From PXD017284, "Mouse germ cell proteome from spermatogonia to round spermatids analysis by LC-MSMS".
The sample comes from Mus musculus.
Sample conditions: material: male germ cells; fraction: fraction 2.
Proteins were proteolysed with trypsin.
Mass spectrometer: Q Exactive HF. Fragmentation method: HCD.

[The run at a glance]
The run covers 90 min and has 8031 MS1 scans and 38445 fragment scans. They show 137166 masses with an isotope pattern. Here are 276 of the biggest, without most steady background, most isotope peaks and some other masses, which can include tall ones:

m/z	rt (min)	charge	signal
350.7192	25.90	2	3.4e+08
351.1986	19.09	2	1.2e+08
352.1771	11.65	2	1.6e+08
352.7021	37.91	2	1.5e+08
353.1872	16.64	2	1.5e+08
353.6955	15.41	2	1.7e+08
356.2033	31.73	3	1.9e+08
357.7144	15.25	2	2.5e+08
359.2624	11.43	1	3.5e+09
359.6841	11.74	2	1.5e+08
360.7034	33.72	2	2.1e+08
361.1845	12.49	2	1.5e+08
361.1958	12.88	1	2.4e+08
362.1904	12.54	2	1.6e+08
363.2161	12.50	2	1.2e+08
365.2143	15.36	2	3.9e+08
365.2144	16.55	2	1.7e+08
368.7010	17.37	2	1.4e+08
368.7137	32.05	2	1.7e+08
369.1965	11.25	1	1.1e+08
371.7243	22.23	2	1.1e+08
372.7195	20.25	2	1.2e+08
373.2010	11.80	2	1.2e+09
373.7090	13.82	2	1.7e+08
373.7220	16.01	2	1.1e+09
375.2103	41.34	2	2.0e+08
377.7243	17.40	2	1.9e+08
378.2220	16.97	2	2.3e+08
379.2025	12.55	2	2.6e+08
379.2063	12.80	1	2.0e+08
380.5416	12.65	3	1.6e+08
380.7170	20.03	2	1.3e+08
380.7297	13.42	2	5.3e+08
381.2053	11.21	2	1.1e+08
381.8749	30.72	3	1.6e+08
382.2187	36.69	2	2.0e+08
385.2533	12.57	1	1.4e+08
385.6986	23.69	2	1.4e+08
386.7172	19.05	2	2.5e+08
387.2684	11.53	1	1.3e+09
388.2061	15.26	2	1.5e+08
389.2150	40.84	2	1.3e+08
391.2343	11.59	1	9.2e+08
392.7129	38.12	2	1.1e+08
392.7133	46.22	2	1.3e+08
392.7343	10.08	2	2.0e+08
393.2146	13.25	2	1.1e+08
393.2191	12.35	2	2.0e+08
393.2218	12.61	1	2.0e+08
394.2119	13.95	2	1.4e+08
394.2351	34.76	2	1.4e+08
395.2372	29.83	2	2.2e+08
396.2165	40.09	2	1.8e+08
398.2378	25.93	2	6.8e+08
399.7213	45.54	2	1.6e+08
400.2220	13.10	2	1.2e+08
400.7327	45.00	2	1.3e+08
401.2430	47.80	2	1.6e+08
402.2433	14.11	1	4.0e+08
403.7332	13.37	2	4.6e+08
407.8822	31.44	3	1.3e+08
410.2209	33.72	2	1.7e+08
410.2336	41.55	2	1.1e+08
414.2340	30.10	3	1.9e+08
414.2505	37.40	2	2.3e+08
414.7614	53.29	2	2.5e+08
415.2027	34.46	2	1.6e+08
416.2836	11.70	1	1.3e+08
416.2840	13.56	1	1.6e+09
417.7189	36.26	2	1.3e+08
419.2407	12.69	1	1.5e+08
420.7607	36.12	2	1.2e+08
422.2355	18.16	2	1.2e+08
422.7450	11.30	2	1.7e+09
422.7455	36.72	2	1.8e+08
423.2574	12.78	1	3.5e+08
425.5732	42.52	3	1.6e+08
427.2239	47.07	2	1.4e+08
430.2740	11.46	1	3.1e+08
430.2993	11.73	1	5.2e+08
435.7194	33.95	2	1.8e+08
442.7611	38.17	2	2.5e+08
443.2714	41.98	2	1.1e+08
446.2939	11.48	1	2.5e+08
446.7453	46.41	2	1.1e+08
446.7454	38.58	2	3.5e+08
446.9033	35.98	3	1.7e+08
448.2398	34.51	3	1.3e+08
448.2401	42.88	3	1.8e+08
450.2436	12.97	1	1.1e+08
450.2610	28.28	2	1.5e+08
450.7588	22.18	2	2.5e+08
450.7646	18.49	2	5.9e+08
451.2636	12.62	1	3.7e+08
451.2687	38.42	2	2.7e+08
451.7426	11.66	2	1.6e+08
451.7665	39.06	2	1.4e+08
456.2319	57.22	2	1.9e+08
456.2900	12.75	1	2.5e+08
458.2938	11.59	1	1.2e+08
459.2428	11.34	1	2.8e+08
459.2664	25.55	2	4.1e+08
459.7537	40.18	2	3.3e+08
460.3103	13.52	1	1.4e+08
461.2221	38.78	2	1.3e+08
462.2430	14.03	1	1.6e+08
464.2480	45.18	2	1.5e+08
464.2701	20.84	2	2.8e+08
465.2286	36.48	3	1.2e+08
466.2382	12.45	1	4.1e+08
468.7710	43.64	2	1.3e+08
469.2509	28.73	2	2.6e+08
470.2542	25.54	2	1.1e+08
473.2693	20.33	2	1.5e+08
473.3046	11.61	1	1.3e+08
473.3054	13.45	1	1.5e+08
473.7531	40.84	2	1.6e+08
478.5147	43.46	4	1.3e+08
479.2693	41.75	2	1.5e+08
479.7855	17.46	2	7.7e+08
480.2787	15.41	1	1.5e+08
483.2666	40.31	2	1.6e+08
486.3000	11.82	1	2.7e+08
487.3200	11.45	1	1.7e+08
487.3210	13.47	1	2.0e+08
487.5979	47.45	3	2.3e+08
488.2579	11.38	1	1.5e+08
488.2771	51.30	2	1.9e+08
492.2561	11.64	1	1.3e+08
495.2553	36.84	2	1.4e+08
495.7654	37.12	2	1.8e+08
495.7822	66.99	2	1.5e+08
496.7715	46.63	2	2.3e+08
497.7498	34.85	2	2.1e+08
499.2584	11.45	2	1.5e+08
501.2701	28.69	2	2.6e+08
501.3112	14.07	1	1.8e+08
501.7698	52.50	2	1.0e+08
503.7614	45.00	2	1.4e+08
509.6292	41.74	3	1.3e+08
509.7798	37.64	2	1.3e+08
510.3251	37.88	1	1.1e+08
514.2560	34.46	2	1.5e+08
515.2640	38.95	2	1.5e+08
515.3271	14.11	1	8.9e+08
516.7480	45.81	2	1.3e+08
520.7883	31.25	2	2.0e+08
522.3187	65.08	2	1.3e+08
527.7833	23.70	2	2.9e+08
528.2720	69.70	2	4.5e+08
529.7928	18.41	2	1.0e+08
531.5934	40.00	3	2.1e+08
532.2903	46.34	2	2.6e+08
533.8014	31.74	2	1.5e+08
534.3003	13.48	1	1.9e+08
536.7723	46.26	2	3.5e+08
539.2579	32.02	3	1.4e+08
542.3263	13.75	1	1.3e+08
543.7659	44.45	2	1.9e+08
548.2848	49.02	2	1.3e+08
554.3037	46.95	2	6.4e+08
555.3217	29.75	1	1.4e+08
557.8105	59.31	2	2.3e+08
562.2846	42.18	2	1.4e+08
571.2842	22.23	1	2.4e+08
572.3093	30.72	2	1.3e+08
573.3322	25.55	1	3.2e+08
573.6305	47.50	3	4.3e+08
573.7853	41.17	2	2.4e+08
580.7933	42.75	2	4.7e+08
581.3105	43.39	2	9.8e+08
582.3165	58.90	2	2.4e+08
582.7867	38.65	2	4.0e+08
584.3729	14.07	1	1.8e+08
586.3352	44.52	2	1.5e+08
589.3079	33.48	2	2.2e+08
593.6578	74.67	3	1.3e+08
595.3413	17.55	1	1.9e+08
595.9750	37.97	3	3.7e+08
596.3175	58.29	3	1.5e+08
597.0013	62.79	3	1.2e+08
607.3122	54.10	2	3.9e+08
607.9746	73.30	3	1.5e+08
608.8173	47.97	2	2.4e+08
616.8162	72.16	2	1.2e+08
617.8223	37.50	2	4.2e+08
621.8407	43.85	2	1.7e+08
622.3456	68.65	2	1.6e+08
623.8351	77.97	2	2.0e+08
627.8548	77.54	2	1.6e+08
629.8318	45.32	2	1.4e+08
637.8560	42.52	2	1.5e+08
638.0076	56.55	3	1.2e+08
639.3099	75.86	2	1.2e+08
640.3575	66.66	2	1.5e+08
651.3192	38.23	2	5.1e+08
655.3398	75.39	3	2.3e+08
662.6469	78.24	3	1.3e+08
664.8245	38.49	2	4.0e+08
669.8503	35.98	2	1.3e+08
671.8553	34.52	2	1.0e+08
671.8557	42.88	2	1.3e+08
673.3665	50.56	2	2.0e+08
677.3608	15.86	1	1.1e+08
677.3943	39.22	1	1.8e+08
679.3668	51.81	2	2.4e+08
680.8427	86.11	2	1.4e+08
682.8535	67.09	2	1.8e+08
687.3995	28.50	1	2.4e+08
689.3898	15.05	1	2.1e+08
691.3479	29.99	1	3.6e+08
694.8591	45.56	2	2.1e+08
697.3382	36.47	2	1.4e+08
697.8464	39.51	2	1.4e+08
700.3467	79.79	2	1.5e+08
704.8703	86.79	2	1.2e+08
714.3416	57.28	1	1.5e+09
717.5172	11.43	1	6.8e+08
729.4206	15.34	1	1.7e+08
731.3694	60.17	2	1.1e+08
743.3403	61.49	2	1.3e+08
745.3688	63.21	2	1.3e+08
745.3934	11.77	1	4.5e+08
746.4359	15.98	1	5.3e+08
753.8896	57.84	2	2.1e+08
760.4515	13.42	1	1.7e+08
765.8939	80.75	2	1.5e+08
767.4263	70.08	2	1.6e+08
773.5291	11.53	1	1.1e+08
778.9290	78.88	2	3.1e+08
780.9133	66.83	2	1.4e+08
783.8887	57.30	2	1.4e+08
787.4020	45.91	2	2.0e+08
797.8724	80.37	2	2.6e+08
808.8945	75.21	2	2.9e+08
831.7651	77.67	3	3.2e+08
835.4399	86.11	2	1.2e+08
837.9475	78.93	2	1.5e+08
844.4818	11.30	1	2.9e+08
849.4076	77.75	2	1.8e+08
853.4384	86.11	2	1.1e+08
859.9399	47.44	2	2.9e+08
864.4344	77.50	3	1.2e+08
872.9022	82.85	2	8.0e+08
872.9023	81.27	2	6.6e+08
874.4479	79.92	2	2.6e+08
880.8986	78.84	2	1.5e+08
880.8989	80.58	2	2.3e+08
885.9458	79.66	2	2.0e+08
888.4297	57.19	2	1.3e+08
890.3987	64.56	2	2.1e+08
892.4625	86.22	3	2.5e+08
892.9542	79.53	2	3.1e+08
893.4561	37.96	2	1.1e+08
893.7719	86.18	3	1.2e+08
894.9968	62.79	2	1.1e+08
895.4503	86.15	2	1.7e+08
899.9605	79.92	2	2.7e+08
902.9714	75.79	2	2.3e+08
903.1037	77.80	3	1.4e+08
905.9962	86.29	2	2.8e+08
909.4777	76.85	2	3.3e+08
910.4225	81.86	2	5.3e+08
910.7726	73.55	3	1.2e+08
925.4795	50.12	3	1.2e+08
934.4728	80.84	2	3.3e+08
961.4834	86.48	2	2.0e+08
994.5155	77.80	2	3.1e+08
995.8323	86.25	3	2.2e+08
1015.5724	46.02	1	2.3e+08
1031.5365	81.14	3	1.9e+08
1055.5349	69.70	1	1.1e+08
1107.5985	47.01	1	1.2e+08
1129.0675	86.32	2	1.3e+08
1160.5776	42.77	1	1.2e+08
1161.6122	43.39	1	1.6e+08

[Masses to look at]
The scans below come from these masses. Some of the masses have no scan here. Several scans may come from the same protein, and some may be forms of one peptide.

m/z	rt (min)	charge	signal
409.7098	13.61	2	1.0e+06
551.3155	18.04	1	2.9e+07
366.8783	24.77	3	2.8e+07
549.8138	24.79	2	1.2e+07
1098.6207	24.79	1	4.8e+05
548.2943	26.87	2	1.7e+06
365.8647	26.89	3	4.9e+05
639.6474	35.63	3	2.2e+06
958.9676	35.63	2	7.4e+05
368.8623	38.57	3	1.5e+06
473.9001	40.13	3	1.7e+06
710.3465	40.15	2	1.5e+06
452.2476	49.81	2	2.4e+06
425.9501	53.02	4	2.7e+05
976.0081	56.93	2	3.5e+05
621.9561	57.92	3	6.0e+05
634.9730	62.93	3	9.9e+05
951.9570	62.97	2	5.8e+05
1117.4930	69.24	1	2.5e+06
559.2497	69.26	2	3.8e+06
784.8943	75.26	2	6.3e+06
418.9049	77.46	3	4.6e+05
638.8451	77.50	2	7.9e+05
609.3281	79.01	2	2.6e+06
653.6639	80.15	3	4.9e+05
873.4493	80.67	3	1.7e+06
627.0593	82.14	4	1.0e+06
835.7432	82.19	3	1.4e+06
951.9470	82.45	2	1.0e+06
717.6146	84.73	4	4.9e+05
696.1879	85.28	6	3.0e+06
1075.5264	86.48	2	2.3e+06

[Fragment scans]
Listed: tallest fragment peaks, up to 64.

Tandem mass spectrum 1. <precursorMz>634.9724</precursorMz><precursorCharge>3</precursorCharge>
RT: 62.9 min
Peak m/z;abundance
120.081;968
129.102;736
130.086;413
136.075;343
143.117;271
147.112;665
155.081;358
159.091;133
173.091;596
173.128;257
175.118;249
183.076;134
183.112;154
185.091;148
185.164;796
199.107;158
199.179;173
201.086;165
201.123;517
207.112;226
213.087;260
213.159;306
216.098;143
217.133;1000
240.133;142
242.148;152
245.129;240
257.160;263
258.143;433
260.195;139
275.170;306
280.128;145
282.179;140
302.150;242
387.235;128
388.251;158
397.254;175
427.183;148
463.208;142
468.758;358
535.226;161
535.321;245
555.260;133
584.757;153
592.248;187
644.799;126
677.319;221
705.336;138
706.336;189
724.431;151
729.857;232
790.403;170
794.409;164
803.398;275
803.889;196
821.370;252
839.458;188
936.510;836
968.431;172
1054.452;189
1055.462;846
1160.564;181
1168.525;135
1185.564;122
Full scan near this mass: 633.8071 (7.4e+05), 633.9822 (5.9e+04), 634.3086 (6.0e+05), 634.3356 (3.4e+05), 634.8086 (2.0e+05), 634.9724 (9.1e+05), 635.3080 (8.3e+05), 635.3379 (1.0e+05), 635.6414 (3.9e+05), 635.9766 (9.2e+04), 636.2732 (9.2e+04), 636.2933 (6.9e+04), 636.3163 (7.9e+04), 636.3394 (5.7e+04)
Marked peaks: 120.081 -> imm. F, 129.102 -> y1-18, 130.086 -> y1-17, 147.112 -> y1, 173.091 -> a2, 183.076 -> b2-18, 201.086 -> b2, 257.160 -> y2-18, 258.143 -> y2-17, 275.170 -> y2, 280.128 -> b3-18, 302.150 -> internal PFG, 388.251 -> y3, 535.321 -> y4, 555.260 -> b10^2, 644.799 -> y10^2, 729.857 -> y12^2, 794.409 -> y6, 803.398 -> y13^2, 1160.564 -> y9
Best candidate: EAPFGLQNDHC[Carbamidomethyl]VFLQK
Match probability: 99%
Protein: Transforming acidic coiled-coil-containing protein 3 (Tacc3, Q9JJ11)
Probable co-eluting peptide: ISMPDVDLHIK (2+, m/z 634.34): 201.123 -> b2, 260.195 -> y2, 397.254 -> y3, 724.431 -> y6, 839.458 -> y7, 936.510 -> y8

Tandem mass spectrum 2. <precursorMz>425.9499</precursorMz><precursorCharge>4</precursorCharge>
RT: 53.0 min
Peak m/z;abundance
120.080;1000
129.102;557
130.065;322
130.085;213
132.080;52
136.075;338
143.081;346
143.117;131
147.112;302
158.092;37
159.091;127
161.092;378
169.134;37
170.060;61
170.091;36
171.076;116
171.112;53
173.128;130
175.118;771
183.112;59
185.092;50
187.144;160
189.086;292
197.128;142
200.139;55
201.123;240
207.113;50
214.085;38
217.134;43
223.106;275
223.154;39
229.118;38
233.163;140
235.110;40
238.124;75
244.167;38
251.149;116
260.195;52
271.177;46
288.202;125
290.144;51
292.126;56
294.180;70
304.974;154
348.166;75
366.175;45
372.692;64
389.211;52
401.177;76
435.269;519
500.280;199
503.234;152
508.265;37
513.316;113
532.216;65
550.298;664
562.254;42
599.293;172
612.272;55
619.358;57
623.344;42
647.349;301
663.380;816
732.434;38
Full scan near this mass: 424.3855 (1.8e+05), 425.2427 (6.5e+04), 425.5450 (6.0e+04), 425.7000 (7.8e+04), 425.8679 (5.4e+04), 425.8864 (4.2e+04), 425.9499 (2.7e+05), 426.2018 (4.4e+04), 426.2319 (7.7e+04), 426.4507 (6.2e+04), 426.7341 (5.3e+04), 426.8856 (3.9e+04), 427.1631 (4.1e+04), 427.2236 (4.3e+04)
Marked peaks: no assignments
Best candidate: no peptide assigned

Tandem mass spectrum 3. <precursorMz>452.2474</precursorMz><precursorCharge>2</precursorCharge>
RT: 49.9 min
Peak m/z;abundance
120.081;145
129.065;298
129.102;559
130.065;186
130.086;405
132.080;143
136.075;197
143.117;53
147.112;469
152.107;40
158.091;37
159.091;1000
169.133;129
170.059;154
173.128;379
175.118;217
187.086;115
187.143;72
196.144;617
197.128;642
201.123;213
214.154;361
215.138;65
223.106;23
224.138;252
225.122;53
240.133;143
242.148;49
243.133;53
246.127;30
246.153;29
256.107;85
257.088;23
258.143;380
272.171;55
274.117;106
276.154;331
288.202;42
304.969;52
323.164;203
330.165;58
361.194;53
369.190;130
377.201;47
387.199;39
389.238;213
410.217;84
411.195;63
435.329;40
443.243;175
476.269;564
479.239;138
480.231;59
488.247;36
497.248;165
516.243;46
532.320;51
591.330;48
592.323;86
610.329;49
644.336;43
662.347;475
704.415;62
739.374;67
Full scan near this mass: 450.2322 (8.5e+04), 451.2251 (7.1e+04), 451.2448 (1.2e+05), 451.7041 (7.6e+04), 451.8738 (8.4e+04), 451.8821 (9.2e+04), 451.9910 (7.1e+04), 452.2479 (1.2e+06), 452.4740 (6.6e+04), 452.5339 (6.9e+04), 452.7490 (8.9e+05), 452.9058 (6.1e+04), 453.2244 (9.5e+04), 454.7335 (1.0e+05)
Marked peaks: 129.102 -> y1-18, 130.086 -> y1-17, 147.112 -> y1, 159.091 -> imm. W, 173.128 -> internal SL-28, 201.123 -> internal SL, 214.154 -> a2, 215.138 -> internal LE-28, 224.138 -> b2-18, 225.122 -> b2-17, 242.148 -> b2, 243.133 -> internal LE, 256.107 -> internal WS-18, 258.143 -> y2-18, 274.117 -> internal WS, 276.154 -> y2, 323.164 -> y5-17^2, 330.165 -> internal SLE, 369.190 -> internal IWS-18, 387.199 -> internal IWS, 389.238 -> y3, 410.217 -> b3-18, 443.243 -> precursor-18^2, 476.269 -> y4, 497.248 -> b4-18, 516.243 -> internal WSLE, 610.329 -> b5-18, 644.336 -> y5-18, 662.347 -> y5, 739.374 -> b6-18
Best candidate: QIWSLEK
Match probability: 99%
Protein: Kinesin family member 13B (Kif13b, A0A286YCV9)

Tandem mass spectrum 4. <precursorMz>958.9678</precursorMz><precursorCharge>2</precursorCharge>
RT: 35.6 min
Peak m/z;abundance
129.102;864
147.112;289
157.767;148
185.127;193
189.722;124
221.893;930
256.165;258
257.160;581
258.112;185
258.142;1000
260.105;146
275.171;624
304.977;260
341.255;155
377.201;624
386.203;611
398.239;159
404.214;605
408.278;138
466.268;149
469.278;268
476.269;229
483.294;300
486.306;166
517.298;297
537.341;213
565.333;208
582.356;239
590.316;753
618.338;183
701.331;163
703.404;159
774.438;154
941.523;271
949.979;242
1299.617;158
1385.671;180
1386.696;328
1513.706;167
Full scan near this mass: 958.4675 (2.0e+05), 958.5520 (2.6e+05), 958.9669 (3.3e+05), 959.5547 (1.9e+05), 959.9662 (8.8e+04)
Marked peaks: 129.102 -> y1-18, 147.112 -> y1, 257.160 -> y2-18, 258.142 -> y2-17, 275.171 -> y2, 386.203 -> y3-18, 404.214 -> y3, 517.298 -> y4, 618.338 -> y5, 701.331 -> b6
Best candidate: KAQMQNHSLEMTLEQK with an M+1 precursor
Match probability: 90%
Protein: Transforming acidic coiled-coil-containing protein 3 (Tacc3, Q9JJ11)

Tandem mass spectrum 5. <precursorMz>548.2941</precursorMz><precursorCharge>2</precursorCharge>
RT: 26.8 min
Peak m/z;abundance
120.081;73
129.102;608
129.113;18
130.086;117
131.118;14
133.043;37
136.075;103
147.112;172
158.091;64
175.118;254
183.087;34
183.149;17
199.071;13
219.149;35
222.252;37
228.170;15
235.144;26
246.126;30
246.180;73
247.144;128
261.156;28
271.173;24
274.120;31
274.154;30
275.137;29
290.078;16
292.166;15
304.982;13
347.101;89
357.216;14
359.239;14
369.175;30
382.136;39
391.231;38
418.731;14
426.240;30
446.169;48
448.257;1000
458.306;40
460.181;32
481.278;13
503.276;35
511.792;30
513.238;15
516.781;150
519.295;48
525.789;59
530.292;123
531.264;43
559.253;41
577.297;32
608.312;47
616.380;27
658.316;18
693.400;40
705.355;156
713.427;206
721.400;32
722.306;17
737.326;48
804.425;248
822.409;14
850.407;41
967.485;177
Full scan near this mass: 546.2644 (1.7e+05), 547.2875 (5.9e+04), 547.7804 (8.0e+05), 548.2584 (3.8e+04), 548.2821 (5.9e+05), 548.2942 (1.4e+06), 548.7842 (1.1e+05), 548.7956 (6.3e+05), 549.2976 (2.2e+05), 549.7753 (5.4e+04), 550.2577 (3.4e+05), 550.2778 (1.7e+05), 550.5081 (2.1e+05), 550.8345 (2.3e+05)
Marked peaks: 129.102 -> y1-18, 130.086 -> y1-17, 133.043 -> imm. C(cam), 136.075 -> imm. Y, 147.112 -> y1, 228.170 -> y2-18, 246.126 -> internal C[Carbamidomethyl]I-28, 246.180 -> y2, 274.120 -> internal C[Carbamidomethyl]I, 274.154 -> b2-18, 275.137 -> b2-17, 290.078 -> internal EC[Carbamidomethyl], 292.166 -> b2, 347.101 -> internal GEC[Carbamidomethyl], 391.231 -> b3, 446.169 -> internal VGEC[Carbamidomethyl], 448.257 -> b4, 519.295 -> y4, 577.297 -> b5, 705.355 -> y6, 737.326 -> b6, 804.425 -> y7, 850.407 -> b7, 967.485 -> y8
Best candidate: KYVGEC[Carbamidomethyl]IVK
Match probability: 99%
Protein: Transforming acidic coiled-coil-containing protein 3 (Tacc3, Q9JJ11)

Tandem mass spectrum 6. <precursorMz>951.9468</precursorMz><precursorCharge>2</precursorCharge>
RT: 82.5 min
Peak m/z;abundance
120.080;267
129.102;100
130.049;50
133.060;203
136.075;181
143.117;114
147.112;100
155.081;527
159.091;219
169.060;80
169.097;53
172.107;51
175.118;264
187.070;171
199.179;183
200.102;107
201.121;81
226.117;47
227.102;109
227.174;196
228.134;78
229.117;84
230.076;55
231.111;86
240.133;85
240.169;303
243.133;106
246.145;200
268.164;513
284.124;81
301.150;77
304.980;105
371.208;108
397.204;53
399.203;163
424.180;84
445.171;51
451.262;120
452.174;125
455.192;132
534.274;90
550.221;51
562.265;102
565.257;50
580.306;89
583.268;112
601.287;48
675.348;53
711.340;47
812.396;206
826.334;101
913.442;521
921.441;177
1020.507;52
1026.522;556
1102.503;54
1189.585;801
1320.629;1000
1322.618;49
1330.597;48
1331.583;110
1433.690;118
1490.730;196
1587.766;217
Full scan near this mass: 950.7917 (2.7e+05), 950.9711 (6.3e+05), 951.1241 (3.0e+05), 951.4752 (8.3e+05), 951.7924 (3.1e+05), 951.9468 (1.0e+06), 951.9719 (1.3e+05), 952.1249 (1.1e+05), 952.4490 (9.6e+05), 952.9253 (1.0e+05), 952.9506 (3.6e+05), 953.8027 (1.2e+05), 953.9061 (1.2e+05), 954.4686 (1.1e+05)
Marked peaks: 136.075 -> imm. Y, 155.081 -> internal PG, 169.060 -> b2-18, 175.118 -> y1, 187.070 -> b2, 227.102 -> internal EP, 243.133 -> internal EL, 268.164 -> internal PGI, 284.124 -> internal GEP, 397.204 -> internal EPGI, 399.203 -> internal PGIM, 451.262 -> y3, 452.174 -> b5-18, 562.265 -> internal PGIMY, 565.257 -> b6-18, 580.306 -> y4, 583.268 -> b6, 675.348 -> internal PGIMYL, 711.340 -> y5, 812.396 -> y6, 913.442 -> y7, 1026.522 -> y8, 1189.585 -> y9, 1320.629 -> y10, 1433.690 -> y11, 1490.730 -> y12, 1587.766 -> y13
Best candidate: EGEPGIMYLTTMELYR
Match probability: 99%
Protein: Kinesin-like protein KIF18B (Kif18b, Q6PFD6)

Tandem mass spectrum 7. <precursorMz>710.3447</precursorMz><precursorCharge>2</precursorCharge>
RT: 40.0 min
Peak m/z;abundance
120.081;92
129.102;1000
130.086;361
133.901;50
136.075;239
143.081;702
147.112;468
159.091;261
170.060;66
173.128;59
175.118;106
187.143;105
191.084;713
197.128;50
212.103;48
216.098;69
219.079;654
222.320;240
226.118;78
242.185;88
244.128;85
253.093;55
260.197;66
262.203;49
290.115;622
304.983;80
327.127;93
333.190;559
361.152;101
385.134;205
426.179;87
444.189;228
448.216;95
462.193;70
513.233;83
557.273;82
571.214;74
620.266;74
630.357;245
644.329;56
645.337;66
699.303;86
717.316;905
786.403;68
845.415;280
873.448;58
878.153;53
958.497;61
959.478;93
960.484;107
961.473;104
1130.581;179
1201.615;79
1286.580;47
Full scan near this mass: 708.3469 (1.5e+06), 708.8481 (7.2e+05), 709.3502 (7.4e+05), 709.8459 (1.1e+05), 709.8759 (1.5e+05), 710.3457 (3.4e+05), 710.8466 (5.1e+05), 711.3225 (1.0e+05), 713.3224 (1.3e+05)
Marked peaks: 129.102 -> y1-18, 130.086 -> y1-17, 143.081 -> internal AA, 147.112 -> y1, 159.091 -> imm. W, 191.084 -> a2, 219.079 -> b2, 226.118 -> internal AAT-18, 242.185 -> internal IK, 244.128 -> internal AAT, 290.115 -> b3, 333.190 -> y2, 361.152 -> b4, 385.134 -> internal PGDD, 444.189 -> b5-18, 448.216 -> y3, 462.193 -> b5, 557.273 -> b6-18, 571.214 -> internal PGDDW, 620.266 -> y5, 699.303 -> y6-18, 717.316 -> y6, 845.415 -> y7, 958.497 -> y8, 1130.581 -> y10, 1201.615 -> y11
Best candidate: SMAATIKPGDDWK
Match probability: 99%
Protein: Probable ATP-dependent RNA helicase DDX6 (Ddx6, P54823)

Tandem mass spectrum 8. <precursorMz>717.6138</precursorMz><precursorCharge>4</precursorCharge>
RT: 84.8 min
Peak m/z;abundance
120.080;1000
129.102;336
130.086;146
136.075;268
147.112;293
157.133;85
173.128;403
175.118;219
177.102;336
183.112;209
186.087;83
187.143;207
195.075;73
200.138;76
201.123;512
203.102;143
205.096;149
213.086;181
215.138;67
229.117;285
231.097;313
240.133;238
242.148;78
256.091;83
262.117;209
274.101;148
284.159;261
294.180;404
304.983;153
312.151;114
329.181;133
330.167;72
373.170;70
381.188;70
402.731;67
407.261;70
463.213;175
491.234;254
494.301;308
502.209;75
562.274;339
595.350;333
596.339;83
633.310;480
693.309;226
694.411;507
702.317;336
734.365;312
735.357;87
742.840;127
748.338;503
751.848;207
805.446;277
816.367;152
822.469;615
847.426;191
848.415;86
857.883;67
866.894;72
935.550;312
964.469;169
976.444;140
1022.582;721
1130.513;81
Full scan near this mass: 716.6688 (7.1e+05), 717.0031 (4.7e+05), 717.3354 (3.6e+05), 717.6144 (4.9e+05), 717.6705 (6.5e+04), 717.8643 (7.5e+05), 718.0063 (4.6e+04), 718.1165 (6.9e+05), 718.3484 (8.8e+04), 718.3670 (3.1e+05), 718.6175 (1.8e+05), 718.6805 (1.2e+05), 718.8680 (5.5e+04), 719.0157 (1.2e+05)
Marked peaks: 120.080 -> imm. F, 129.102 -> y1-18, 130.086 -> y1-17, 147.112 -> y1, 173.128 -> internal LS-28, 183.112 -> internal LS-18, 186.087 -> internal GQ, 187.143 -> internal TL-28, 201.123 -> internal LS, 203.102 -> internal ET-28, 213.086 -> internal ET-18, 215.138 -> internal TL, 229.117 -> internal EV, 231.097 -> internal ET, 240.133 -> b2-18, 242.148 -> internal IQ, 256.091 -> internal GSE-18, 274.101 -> internal GSE, 294.180 -> y2, 329.181 -> internal SIQ, 373.170 -> internal KED, 402.731 -> y7-18^2, 407.261 -> y3, 494.301 -> y4, 502.209 -> b4, 595.350 -> y5, 693.309 -> b13-18^2, 694.411 -> y6, 702.317 -> b13^2, 742.840 -> b14-18^2, 751.848 -> b14^2, 805.446 -> y7-17, 816.367 -> b15^2, 822.469 -> y7, 857.883 -> b16-18^2, 866.894 -> b16^2, 935.550 -> y8, 1022.582 -> y9, 1130.513 -> b10
Best candidate: EKEDKGQESVGSEVETLSIQVTSLFK
Match probability: 99%
Protein: Optineurin (Optn, Q8K3K8)

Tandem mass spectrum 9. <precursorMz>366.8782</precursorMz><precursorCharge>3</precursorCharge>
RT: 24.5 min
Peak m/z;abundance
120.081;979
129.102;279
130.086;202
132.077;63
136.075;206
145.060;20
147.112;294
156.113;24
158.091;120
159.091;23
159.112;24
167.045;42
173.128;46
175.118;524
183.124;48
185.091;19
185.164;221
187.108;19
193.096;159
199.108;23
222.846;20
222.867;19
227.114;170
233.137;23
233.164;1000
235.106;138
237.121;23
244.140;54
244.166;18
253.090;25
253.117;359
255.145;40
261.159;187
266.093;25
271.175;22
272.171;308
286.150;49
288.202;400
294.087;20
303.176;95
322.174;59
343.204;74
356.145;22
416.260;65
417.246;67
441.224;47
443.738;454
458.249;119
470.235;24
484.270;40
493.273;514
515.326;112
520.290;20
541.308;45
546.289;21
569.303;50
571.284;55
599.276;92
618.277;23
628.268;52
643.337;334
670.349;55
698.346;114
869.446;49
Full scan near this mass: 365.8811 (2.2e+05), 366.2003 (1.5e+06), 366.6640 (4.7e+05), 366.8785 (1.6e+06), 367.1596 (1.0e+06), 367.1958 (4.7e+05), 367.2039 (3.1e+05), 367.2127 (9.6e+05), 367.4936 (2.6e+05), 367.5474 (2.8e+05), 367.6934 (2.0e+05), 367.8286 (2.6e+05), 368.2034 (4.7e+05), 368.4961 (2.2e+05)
Marked peaks: 158.091 -> y1-17, 175.118 -> y1, 185.164 -> a2, 271.175 -> y2-17, 288.202 -> y2, 322.174 -> y5^2, 356.145 -> internal PEE, 417.246 -> y3, 443.738 -> y7^2, 470.235 -> internal SRPE, 484.270 -> y8-18^2, 493.273 -> y8^2, 546.289 -> y4, 643.337 -> y5, 869.446 -> y7-17
Best candidate: IVSRPEELR
Match probability: 99%
Protein: T-complex protein 1 subunit gamma (Cct3, P80318)

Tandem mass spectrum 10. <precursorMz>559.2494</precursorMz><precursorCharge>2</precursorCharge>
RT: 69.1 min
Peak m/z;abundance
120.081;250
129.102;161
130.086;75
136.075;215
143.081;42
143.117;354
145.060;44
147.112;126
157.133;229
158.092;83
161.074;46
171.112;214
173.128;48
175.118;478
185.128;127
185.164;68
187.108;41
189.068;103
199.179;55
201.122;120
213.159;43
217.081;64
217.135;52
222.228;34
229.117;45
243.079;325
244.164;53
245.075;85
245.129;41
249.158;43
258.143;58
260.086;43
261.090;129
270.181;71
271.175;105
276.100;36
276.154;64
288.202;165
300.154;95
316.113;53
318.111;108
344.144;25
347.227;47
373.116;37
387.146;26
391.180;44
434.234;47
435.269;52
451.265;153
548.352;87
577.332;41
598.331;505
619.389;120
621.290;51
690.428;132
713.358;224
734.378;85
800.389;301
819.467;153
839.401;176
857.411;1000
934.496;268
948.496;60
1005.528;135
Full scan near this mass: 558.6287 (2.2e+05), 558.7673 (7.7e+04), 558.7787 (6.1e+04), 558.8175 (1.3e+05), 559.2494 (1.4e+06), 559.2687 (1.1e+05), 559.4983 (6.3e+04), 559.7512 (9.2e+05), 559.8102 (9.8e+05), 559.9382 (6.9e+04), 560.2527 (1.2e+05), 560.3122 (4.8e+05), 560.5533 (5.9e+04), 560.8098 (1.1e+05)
Marked peaks: 120.081 -> imm. F, 136.075 -> imm. Y, 145.060 -> internal GS, 158.092 -> y1-17, 161.074 -> internal MG-28, 175.118 -> y1, 189.068 -> internal MG, 243.079 -> b2-18, 260.086 -> internal GSD, 261.090 -> b2, 271.175 -> y2-17, 276.100 -> internal MGS, 288.202 -> y2, 318.111 -> b3, 434.234 -> y3-17, 451.265 -> y3, 598.331 -> y4, 713.358 -> y5, 800.389 -> y6, 839.401 -> y7-18, 857.411 -> y7
Best candidate: [Acetyl]-SMGSDFYLR
Match probability: 99%
Protein: Mago homolog B, exon junction complex core component (Magohb, A0A023T778)
Probable co-eluting peptide: LADEAALFLR (2+, m/z 559.81): 185.128 -> b2, 300.154 -> b3, 435.269 -> y3, 548.352 -> y4, 619.389 -> y5, 690.428 -> y6, 819.467 -> y7, 934.496 -> y8, 1005.528 -> y9

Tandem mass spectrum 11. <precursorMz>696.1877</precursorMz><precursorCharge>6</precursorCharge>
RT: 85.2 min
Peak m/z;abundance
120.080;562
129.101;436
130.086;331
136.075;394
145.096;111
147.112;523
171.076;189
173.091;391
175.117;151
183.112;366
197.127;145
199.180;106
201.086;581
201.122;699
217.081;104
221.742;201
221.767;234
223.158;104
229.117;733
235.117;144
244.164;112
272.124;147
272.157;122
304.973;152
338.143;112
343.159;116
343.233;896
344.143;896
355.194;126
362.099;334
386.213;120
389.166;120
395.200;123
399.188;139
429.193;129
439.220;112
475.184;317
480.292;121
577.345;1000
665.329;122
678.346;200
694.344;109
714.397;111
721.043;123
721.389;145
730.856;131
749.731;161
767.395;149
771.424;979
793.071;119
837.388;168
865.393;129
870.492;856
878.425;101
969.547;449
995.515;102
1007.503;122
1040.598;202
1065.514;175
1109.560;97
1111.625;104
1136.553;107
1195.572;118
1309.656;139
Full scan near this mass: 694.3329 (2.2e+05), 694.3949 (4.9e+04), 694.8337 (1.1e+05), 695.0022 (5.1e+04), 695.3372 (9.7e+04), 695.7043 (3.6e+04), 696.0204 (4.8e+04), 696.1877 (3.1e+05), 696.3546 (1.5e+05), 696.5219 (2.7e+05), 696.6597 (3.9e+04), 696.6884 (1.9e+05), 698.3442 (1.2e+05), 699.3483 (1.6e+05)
Marked peaks: no assignments
Best candidate: no confident match

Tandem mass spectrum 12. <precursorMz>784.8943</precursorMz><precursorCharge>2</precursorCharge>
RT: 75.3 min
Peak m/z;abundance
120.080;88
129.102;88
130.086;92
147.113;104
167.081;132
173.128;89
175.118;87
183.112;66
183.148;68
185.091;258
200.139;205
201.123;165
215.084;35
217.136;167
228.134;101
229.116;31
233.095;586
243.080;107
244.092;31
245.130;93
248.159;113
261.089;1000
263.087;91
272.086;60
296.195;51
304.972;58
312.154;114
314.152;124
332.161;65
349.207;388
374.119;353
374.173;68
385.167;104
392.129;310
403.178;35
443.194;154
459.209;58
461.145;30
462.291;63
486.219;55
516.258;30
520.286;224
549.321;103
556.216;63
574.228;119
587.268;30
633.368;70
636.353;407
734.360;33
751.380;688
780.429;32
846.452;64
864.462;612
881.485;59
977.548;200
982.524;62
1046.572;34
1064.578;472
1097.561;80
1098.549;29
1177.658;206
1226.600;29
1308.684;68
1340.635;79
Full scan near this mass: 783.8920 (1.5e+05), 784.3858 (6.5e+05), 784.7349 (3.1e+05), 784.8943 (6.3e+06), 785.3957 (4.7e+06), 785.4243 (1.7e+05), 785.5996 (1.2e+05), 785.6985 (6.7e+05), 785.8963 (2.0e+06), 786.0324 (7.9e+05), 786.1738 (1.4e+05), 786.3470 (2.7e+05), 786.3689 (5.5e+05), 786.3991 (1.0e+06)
Marked peaks: 129.102 -> y1-18, 130.086 -> y1-17, 147.113 -> y1, 173.128 -> internal LS-28, 183.112 -> internal LS-18, 201.123 -> internal LS, 217.136 -> internal ML-28, 229.116 -> internal IN[Deamidated], 233.095 -> a2, 243.080 -> b2-18, 245.130 -> internal ML, 248.159 -> y2, 261.089 -> b2, 263.087 -> internal MM, 314.152 -> internal MLS-18, 332.161 -> internal MLS, 349.207 -> y3, 374.119 -> b3-18, 392.129 -> b3, 403.178 -> internal IN[Deamidated]SS, 462.291 -> y4, 549.321 -> y5, 574.228 -> b5-18, 636.353 -> y6, 734.360 -> y7-17, 751.380 -> y7, 846.452 -> y8-18, 864.462 -> y8, 977.548 -> y9, 1046.572 -> y10-18, 1064.578 -> y10, 1177.658 -> y11
Best candidate: EMMLSIIN[Deamidated]SSITTK
Match probability: 99%
Protein: T-complex protein 1 subunit gamma (Cct3, P80318)

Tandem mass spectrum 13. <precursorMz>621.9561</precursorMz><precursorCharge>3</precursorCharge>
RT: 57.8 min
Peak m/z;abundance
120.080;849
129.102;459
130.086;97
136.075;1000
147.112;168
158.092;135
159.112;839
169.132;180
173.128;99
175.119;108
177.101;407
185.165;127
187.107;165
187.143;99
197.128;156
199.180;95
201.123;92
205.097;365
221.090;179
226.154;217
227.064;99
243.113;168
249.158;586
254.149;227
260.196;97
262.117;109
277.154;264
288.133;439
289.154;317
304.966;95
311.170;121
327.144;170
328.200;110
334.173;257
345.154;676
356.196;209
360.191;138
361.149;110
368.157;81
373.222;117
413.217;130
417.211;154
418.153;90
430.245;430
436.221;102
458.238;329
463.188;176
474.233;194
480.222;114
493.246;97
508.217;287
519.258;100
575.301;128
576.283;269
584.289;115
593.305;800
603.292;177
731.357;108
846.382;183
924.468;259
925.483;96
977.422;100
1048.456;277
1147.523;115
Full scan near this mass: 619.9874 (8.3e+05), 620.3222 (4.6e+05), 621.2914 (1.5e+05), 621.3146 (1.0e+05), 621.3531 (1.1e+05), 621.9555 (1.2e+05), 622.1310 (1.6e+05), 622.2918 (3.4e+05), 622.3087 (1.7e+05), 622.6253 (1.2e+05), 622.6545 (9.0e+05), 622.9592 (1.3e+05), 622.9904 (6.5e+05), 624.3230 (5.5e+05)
Marked peaks: 120.080 -> imm. F, 158.092 -> y1-17, 159.112 -> a2, 175.119 -> y1, 187.107 -> b2, 584.289 -> y6, 731.357 -> y7, 846.382 -> y8, 977.422 -> y9, 1048.456 -> y10, 1147.523 -> y11
Best candidate: SVSDNTLVAMDFSGHAGR
Match probability: 90%
Protein: Growth factor receptor-bound protein 7 (Grb7, Q03160)

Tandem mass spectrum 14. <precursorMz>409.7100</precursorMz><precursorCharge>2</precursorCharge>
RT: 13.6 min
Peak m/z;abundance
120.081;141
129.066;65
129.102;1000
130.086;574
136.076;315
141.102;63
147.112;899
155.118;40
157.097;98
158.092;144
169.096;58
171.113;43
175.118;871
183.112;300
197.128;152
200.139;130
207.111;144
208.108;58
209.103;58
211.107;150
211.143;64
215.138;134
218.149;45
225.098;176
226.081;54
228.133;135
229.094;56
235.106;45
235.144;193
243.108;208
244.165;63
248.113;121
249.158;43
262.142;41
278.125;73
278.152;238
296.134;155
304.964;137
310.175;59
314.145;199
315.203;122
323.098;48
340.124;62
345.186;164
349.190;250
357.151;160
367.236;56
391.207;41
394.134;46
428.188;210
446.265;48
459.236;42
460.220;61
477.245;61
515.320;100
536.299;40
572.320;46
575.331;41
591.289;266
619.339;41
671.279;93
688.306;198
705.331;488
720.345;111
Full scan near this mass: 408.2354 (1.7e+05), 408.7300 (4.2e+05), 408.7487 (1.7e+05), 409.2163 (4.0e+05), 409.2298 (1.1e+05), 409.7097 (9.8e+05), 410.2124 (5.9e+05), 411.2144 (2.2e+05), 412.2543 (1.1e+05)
Marked peaks: 129.102 -> y1-18, 130.086 -> y1-17, 147.112 -> y1, 200.139 -> a2, 211.107 -> b2-17, 228.133 -> b2, 278.152 -> y2, 314.145 -> internal NQA, 349.190 -> y3, 357.151 -> internal NNQ, 428.188 -> internal NNQA, 459.236 -> y4-18, 460.220 -> y4-17, 477.245 -> y4, 591.289 -> y5, 688.306 -> y6-17, 705.331 -> y6
Best candidate: LNNQAMK
Match probability: 99%
Protein: Optineurin (Optn, Q8K3K8)

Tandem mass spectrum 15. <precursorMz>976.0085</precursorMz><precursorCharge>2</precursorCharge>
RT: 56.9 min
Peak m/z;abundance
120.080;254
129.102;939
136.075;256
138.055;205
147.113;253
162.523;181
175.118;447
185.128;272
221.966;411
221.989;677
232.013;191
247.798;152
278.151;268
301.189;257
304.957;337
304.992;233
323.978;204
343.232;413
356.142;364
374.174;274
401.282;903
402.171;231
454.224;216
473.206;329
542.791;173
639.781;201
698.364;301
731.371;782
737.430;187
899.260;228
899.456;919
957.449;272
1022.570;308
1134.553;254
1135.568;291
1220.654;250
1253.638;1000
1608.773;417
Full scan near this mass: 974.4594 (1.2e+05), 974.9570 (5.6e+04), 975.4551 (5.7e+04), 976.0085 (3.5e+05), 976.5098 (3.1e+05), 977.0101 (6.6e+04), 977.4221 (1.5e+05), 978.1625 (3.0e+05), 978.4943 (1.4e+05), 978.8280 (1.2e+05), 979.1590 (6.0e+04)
Marked peaks: 129.102 -> y1-18, 147.113 -> y1, 278.151 -> y2, 343.232 -> b3, 356.142 -> internal PEE, 374.174 -> internal LEM, 454.224 -> internal PNLE, 698.364 -> b6, 731.371 -> y6, 899.456 -> y8, 1220.654 -> b12, 1253.638 -> y12, 1608.773 -> y15
Best candidate: KLTPEEPGSLPAPNLEMK
Match probability: 90%
Protein: Kinesin-like protein KIF18B (Kif18b, Q6PFD6)

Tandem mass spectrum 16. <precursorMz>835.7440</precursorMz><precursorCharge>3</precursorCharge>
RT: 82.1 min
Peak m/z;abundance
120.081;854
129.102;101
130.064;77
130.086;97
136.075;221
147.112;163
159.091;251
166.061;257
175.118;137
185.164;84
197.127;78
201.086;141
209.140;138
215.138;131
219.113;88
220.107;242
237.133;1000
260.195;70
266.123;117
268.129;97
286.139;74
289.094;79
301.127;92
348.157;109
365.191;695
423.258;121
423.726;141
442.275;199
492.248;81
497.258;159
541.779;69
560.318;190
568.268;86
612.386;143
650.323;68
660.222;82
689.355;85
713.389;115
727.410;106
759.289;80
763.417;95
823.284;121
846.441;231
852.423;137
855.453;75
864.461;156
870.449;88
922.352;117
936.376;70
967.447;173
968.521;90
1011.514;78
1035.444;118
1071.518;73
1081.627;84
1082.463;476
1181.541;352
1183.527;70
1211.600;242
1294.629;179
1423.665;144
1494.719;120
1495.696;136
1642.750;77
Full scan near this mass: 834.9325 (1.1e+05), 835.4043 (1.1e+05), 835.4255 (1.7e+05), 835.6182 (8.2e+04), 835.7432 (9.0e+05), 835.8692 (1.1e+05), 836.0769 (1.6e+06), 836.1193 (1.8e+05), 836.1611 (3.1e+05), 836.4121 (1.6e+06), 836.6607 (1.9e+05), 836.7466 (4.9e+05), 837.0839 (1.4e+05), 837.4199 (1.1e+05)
Marked peaks: 120.081 -> imm. F, 129.102 -> y1-18, 130.086 -> y1-17, 136.075 -> imm. Y, 147.112 -> y1, 197.127 -> internal TL-18, 201.086 -> internal AE, 209.140 -> a2, 215.138 -> internal TL, 219.113 -> internal FA, 237.133 -> b2, 260.195 -> y2, 266.123 -> internal HQ, 268.129 -> internal PST-18, 286.139 -> internal PST, 301.127 -> internal HY, 365.191 -> b3, 423.258 -> y3, 423.726 -> b8-18^2, 497.258 -> b9-18^2, 541.779 -> b10^2, 560.318 -> y4, 650.323 -> b6, 689.355 -> y5, 763.417 -> b7, 846.441 -> b8-18, 852.423 -> y6, 864.461 -> b8, 967.447 -> y7, 1011.514 -> b9, 1082.463 -> y8, 1181.541 -> y9, 1211.600 -> b11, 1294.629 -> y10, 1423.665 -> y11, 1494.719 -> y12
Best candidate: VHQPSTLTFAELVDDYEHYIK
Match probability: 99%
Protein: Probable ATP-dependent RNA helicase DDX20 (Ddx20, Q9JJY4)

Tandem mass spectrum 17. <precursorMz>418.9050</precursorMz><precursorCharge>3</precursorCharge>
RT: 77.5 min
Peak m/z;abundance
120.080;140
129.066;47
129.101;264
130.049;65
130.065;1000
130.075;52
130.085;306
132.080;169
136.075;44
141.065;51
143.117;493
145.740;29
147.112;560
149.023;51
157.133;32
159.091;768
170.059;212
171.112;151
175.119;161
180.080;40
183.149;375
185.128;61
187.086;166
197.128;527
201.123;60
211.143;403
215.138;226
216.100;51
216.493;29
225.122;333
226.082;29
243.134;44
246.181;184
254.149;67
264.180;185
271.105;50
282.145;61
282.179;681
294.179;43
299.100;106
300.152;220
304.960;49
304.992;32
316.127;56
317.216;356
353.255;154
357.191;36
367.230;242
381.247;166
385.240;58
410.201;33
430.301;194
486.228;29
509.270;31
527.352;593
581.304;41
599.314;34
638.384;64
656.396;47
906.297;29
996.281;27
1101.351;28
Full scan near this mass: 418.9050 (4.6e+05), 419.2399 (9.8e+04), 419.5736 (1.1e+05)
Marked peaks: 129.101 -> y1-18, 130.085 -> y1-17, 147.112 -> y1, 159.091 -> imm. W, 215.138 -> a2, 225.122 -> b2-18, 243.134 -> b2, 246.181 -> y2, 264.180 -> y5^2, 282.145 -> b3-18, 282.179 -> internal PLA, 300.152 -> b3, 317.216 -> y3, 357.191 -> internal GIW, 381.247 -> internal PLAV, 430.301 -> y4, 527.352 -> y5, 581.304 -> b5-18, 599.314 -> b5, 638.384 -> y6-18, 656.396 -> y6
Best candidate: ELGIWEPLAVK
Match probability: 99%
Protein: T-complex protein 1 subunit gamma (Cct3, P80318)

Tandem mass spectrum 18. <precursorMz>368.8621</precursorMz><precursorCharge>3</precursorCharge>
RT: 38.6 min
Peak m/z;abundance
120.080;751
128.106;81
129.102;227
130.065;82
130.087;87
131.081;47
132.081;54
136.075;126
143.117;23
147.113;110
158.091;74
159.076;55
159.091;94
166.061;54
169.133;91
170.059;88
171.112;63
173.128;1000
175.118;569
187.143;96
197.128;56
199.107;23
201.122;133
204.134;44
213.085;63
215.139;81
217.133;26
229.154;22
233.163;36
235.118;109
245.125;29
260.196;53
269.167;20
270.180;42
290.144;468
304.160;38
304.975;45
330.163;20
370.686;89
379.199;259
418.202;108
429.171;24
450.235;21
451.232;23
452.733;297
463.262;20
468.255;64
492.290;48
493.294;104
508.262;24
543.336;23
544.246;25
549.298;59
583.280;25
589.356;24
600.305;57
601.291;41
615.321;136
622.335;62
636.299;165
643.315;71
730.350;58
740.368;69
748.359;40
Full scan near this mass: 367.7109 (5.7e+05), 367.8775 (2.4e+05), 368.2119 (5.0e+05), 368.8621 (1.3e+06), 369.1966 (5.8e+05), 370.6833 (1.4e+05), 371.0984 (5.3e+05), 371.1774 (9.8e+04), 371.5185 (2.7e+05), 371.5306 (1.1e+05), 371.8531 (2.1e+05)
Marked peaks: 120.080 -> imm. F, 158.091 -> y1-17, 169.133 -> internal PV-28, 173.128 -> a2, 175.118 -> y1, 197.128 -> internal PV, 201.122 -> b2, 217.133 -> internal FP-28, 245.125 -> internal FP, 290.144 -> y2, 370.686 -> y6-17^2, 379.199 -> y6^2, 452.733 -> y7^2, 468.255 -> internal PVRD, 544.246 -> y4-17, 583.280 -> internal PVRDD, 643.315 -> y5-17, 740.368 -> y6-17
Best candidate: SLFPVRDDR
Match probability: 95%
Protein: Kinesin family member 13B (Kif13b, A0A286YCV9)

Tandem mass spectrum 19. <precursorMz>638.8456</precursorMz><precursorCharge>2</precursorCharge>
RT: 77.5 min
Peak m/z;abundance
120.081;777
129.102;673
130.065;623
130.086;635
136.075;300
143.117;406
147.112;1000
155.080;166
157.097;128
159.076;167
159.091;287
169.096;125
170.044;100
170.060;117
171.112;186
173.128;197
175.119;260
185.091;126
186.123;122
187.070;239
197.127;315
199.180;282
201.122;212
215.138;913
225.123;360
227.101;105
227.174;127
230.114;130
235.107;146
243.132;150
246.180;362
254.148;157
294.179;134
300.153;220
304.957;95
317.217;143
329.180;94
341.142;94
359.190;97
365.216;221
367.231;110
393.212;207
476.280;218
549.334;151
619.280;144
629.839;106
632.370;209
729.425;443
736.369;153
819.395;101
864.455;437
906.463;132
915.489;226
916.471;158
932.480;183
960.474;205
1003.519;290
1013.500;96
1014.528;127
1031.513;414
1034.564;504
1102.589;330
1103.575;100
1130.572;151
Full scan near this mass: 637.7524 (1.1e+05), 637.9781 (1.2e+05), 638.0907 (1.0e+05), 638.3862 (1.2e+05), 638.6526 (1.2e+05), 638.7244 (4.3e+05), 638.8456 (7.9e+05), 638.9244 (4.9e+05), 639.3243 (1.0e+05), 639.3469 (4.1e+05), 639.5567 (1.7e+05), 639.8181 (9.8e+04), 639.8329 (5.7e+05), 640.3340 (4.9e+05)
Compared with scan 17, this peptide measures about 21.98 Da heavier. The peaks in common include scan 17's b2, b3, y1, y2 and y3.
Marked peaks: 129.102 -> y1-18, 130.086 -> y1-17, 147.112 -> y1, 159.091 -> imm. W, 215.138 -> a2, 225.123 -> b2-18, 243.132 -> b2, 246.180 -> y2, 300.153 -> b3, 317.217 -> y3, 629.839 -> precursor-18^2, 864.455 -> y7, 932.480 -> a8, 960.474 -> b8, 1003.519 -> a9, 1013.500 -> b9-18, 1031.513 -> b9, 1034.564 -> y9, 1102.589 -> a10, 1130.572 -> b10
Best candidate: ELGIWEPLAVK with a sodium ion in place of a proton (+21.982 Da) (unlocalised)
Match probability: 90%
Protein: T-complex protein 1 subunit gamma (Cct3, P80318)

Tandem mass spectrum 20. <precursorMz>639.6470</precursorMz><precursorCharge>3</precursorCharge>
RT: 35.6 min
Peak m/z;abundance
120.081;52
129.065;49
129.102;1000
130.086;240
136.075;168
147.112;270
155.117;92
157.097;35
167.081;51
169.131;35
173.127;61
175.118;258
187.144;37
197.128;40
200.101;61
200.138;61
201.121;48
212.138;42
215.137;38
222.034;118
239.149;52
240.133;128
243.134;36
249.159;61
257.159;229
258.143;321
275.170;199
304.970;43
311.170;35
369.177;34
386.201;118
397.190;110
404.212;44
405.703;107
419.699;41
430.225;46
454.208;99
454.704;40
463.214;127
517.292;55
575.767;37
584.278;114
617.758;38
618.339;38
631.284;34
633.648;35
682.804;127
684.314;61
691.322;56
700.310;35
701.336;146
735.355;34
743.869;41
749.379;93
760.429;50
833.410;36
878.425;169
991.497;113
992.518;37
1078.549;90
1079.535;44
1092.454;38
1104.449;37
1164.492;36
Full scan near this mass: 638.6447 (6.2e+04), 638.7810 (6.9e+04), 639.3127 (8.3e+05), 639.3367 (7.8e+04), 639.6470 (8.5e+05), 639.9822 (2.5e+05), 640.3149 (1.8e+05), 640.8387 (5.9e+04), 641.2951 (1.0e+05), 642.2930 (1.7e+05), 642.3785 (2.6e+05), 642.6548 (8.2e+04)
Marked peaks: 129.102 -> y1-18, 130.086 -> y1-17, 147.112 -> y1, 173.127 -> internal SL-28, 187.144 -> internal TL-28, 197.128 -> internal TL-18, 200.101 -> internal AQ, 200.138 -> b2, 201.121 -> internal SL, 215.137 -> internal TL, 243.134 -> internal LE, 257.159 -> y2-18, 258.143 -> y2-17, 275.170 -> y2, 311.170 -> b3-17, 386.201 -> y3-18, 404.212 -> y3, 419.699 -> b7^2, 454.208 -> b8-18^2, 454.704 -> b8-17^2, 463.214 -> b8^2, 517.292 -> y4, 575.767 -> b10-17^2, 584.278 -> b10^2, 618.339 -> y5, 633.648 -> precursor-17^3, 684.314 -> b6-17, 691.322 -> b12-18^2, 700.310 -> b12^2, 701.336 -> b6, 749.379 -> y6, 878.425 -> y7, 991.497 -> y8, 1078.549 -> y9
Best candidate: KAQMQNHSLEMTLEQK with an M+1 precursor
Match probability: 99%
Protein: Transforming acidic coiled-coil-containing protein 3 (Tacc3, Q9JJ11)

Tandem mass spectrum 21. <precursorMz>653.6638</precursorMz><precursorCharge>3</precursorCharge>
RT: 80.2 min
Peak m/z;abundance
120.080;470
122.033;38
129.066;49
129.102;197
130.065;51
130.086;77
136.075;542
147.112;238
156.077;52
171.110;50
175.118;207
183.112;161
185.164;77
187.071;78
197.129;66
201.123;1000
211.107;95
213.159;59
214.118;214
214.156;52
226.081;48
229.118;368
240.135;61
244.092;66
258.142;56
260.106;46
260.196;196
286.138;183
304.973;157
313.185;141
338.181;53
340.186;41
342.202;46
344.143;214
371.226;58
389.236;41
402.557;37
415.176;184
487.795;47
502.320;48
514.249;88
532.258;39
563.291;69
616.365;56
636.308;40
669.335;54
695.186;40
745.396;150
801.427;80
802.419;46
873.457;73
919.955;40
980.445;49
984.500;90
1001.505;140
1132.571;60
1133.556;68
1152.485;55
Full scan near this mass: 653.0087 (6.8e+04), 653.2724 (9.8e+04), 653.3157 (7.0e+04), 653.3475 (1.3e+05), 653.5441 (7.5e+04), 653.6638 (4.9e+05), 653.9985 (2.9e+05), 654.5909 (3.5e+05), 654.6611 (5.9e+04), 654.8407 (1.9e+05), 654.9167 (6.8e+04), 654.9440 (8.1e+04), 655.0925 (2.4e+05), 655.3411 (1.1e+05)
Marked peaks: 129.102 -> y1-18, 130.086 -> y1-17, 147.112 -> y1, 171.110 -> internal AV, 187.071 -> internal DA, 201.123 -> a2, 211.107 -> b2-18, 214.118 -> internal VN, 226.081 -> internal EN-18, 229.118 -> b2, 244.092 -> internal EN, 260.106 -> internal MQ, 260.196 -> y2, 286.138 -> internal DAV, 313.185 -> internal VVN, 344.143 -> b3, 371.226 -> y3-18, 389.236 -> y3, 415.176 -> b4, 502.320 -> y4, 514.249 -> b5, 616.365 -> y5, 745.396 -> y6, 873.457 -> y7, 984.500 -> y8-17, 1001.505 -> y8, 1132.571 -> y9
Best candidate: DLDAVVNVMQQENLELK with an M+1 precursor
Match probability: 95%
Protein: Transforming acidic coiled-coil-containing protein 3 (Tacc3, Q9JJ11)

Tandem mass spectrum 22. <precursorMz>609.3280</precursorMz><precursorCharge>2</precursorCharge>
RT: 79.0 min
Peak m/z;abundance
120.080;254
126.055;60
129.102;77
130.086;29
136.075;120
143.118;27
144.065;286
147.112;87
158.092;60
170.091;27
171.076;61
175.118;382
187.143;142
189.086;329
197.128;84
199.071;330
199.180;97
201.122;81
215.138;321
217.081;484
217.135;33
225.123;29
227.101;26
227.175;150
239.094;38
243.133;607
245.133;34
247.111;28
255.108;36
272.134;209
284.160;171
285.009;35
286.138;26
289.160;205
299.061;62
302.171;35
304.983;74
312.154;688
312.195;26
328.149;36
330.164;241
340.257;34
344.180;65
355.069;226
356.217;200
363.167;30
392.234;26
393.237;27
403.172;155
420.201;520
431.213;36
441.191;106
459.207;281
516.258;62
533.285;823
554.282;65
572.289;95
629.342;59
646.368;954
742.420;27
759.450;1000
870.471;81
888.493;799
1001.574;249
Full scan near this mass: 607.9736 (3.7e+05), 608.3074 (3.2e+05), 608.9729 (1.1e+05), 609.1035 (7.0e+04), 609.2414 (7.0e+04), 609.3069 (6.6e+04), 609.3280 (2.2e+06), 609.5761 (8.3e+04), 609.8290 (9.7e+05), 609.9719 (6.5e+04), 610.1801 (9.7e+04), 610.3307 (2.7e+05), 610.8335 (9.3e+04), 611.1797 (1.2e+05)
Marked peaks: 158.092 -> y1-17, 175.118 -> y1, 187.143 -> internal TL-28, 189.086 -> a2, 197.128 -> internal TL-18, 199.071 -> b2-18, 199.180 -> internal LL-28, 215.138 -> internal TL, 217.081 -> b2, 217.135 -> internal LM-28, 225.123 -> internal LE-18, 227.175 -> internal LL, 243.133 -> internal LE, 245.133 -> internal LM, 272.134 -> y2-17, 289.160 -> y2, 302.171 -> a3, 312.154 -> b3-18, 330.164 -> b3, 340.257 -> internal LLL, 344.180 -> internal TLE, 356.217 -> internal LEL, 403.172 -> y3-17, 420.201 -> y3, 431.213 -> a4, 459.207 -> b4, 516.258 -> y4-17, 533.285 -> y4, 554.282 -> b5-18, 572.289 -> b5, 629.342 -> y5-17, 646.368 -> y5, 742.420 -> y6-17, 759.450 -> y6, 888.493 -> y7, 1001.574 -> y8
Best candidate: DTLELLLMNR
Match probability: 99%
Protein: Ankyrin repeat domain-containing protein 49 (Ankrd49, Q8VE42)

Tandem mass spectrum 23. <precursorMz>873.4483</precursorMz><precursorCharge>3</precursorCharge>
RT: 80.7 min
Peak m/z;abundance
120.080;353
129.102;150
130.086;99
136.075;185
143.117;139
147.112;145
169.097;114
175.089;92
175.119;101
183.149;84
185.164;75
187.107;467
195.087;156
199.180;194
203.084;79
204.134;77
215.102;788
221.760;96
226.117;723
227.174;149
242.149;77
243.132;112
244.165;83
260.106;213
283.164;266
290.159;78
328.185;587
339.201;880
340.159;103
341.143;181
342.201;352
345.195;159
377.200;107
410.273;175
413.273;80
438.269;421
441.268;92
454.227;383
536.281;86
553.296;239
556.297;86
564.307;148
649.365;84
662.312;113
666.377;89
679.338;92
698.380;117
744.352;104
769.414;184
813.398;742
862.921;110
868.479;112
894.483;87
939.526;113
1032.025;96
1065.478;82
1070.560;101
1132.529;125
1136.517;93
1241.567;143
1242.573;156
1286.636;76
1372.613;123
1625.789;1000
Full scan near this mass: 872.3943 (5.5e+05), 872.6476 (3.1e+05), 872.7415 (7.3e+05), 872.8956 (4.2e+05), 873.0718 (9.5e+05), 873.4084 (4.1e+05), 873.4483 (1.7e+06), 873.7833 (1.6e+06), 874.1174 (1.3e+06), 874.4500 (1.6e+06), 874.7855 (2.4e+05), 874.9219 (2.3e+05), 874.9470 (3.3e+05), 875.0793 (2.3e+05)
Marked peaks: 129.102 -> y1-18, 130.086 -> y1-17, 147.112 -> y1, 187.107 -> a2, 215.102 -> b2, 242.149 -> internal AVA, 328.185 -> b3, 339.201 -> internal PQL, 340.159 -> internal PGGGA, 341.143 -> internal DPQ, 342.201 -> internal LLD, 377.200 -> y3, 413.273 -> a4, 438.269 -> internal PQLV, 441.268 -> b4, 454.227 -> internal LDPQ, 556.297 -> b5, 679.338 -> y13^2, 698.380 -> y6, 769.414 -> y7, 813.398 -> y17^2, 862.921 -> y18^2, 868.479 -> y8, 894.483 -> b8, 939.526 -> y9, 1032.025 -> y21^2, 1070.560 -> y10, 1286.636 -> y12, 1625.789 -> y17
Best candidate: N[Deamidated]VLLDPQLVPGGGASEMAVAHALTEK
Match probability: 98%
Protein: T-complex protein 1 subunit gamma (Cct3, P80318)

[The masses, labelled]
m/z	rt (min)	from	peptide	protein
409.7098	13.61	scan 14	LNNQAMK	Optn
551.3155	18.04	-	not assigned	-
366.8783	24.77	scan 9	IVSRPEELR	Cct3
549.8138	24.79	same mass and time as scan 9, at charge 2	IVSRPEELR	Cct3
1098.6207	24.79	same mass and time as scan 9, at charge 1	IVSRPEELR	Cct3
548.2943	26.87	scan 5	KYVGEC[Carbamidomethyl]IVK	Tacc3
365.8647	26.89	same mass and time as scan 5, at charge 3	KYVGEC[Carbamidomethyl]IVK	Tacc3
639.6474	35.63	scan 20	KAQMQNHSLEMTLEQK with an M+1 precursor	Tacc3
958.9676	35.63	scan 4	KAQMQNHSLEMTLEQK with an M+1 precursor	Tacc3
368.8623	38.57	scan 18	SLFPVRDDR	Kif13b
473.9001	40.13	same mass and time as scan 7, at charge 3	SMAATIKPGDDWK	Ddx6
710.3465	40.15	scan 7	SMAATIKPGDDWK	Ddx6
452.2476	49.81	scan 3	QIWSLEK	Kif13b
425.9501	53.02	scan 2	not assigned	-
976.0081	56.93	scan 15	KLTPEEPGSLPAPNLEMK	Kif18b
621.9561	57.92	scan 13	SVSDNTLVAMDFSGHAGR	Grb7
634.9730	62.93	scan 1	EAPFGLQNDHC[Carbamidomethyl]VFLQK	Tacc3
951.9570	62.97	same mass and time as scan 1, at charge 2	EAPFGLQNDHC[Carbamidomethyl]VFLQK	Tacc3
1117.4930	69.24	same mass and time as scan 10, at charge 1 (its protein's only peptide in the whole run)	[Acetyl]-SMGSDFYLR	Magohb (rests on one peptide)
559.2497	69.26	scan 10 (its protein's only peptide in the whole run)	[Acetyl]-SMGSDFYLR	Magohb (rests on one peptide)
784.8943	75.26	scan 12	EMMLSIIN[Deamidated]SSITTK	Cct3
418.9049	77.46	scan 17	ELGIWEPLAVK	Cct3
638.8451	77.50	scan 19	ELGIWEPLAVK and a sodium ion in place of a proton (+21.982 Da), position not fixed by the fragments	Cct3
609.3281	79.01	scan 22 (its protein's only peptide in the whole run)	DTLELLLMNR	Ankrd49 (rests on one peptide)
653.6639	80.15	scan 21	DLDAVVNVMQQENLELK with an M+1 precursor	Tacc3
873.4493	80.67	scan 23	N[Deamidated]VLLDPQLVPGGGASEMAVAHALTEK	Cct3
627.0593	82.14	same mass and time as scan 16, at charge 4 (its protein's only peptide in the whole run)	VHQPSTLTFAELVDDYEHYIK	Ddx20 (rests on one peptide)
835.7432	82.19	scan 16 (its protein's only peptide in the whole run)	VHQPSTLTFAELVDDYEHYIK	Ddx20 (rests on one peptide)
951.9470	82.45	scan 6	EGEPGIMYLTTMELYR	Kif18b
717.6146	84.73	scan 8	EKEDKGQESVGSEVETLSIQVTSLFK	Optn
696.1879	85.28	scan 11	not assigned	-
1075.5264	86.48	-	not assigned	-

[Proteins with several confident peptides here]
- Scans 1, 4, 5, 20 and 21: 4 peptides of Transforming acidic coiled-coil-containing protein 3 (Tacc3, Q9JJ11). These scans cover residues 79-94, 433-449, 541-549 and 595-610 of its 631 residues.
- Scans 3 and 18: 2 peptides of Kinesin family member 13B (Kif13b, A0A286YCV9). These scans cover residues 749-755 and 1467-1475 of its 1847 residues.
- Scans 6 and 15: 2 peptides of Kinesin-like protein KIF18B (Kif18b, Q6PFD6). These scans cover residues 125-140 and 626-643 of its 834 residues.
- Scans 8 and 14: 2 peptides of Optineurin (Optn, Q8K3K8). These scans cover residues 60-66 and 289-314 of its 584 residues.
- Scans 9, 12, 17, 19 and 23: 4 peptides of T-complex protein 1 subunit gamma (Cct3, P80318). These scans cover residues 150-163, 331-339, 400-425 and 492-502 of its 545 residues.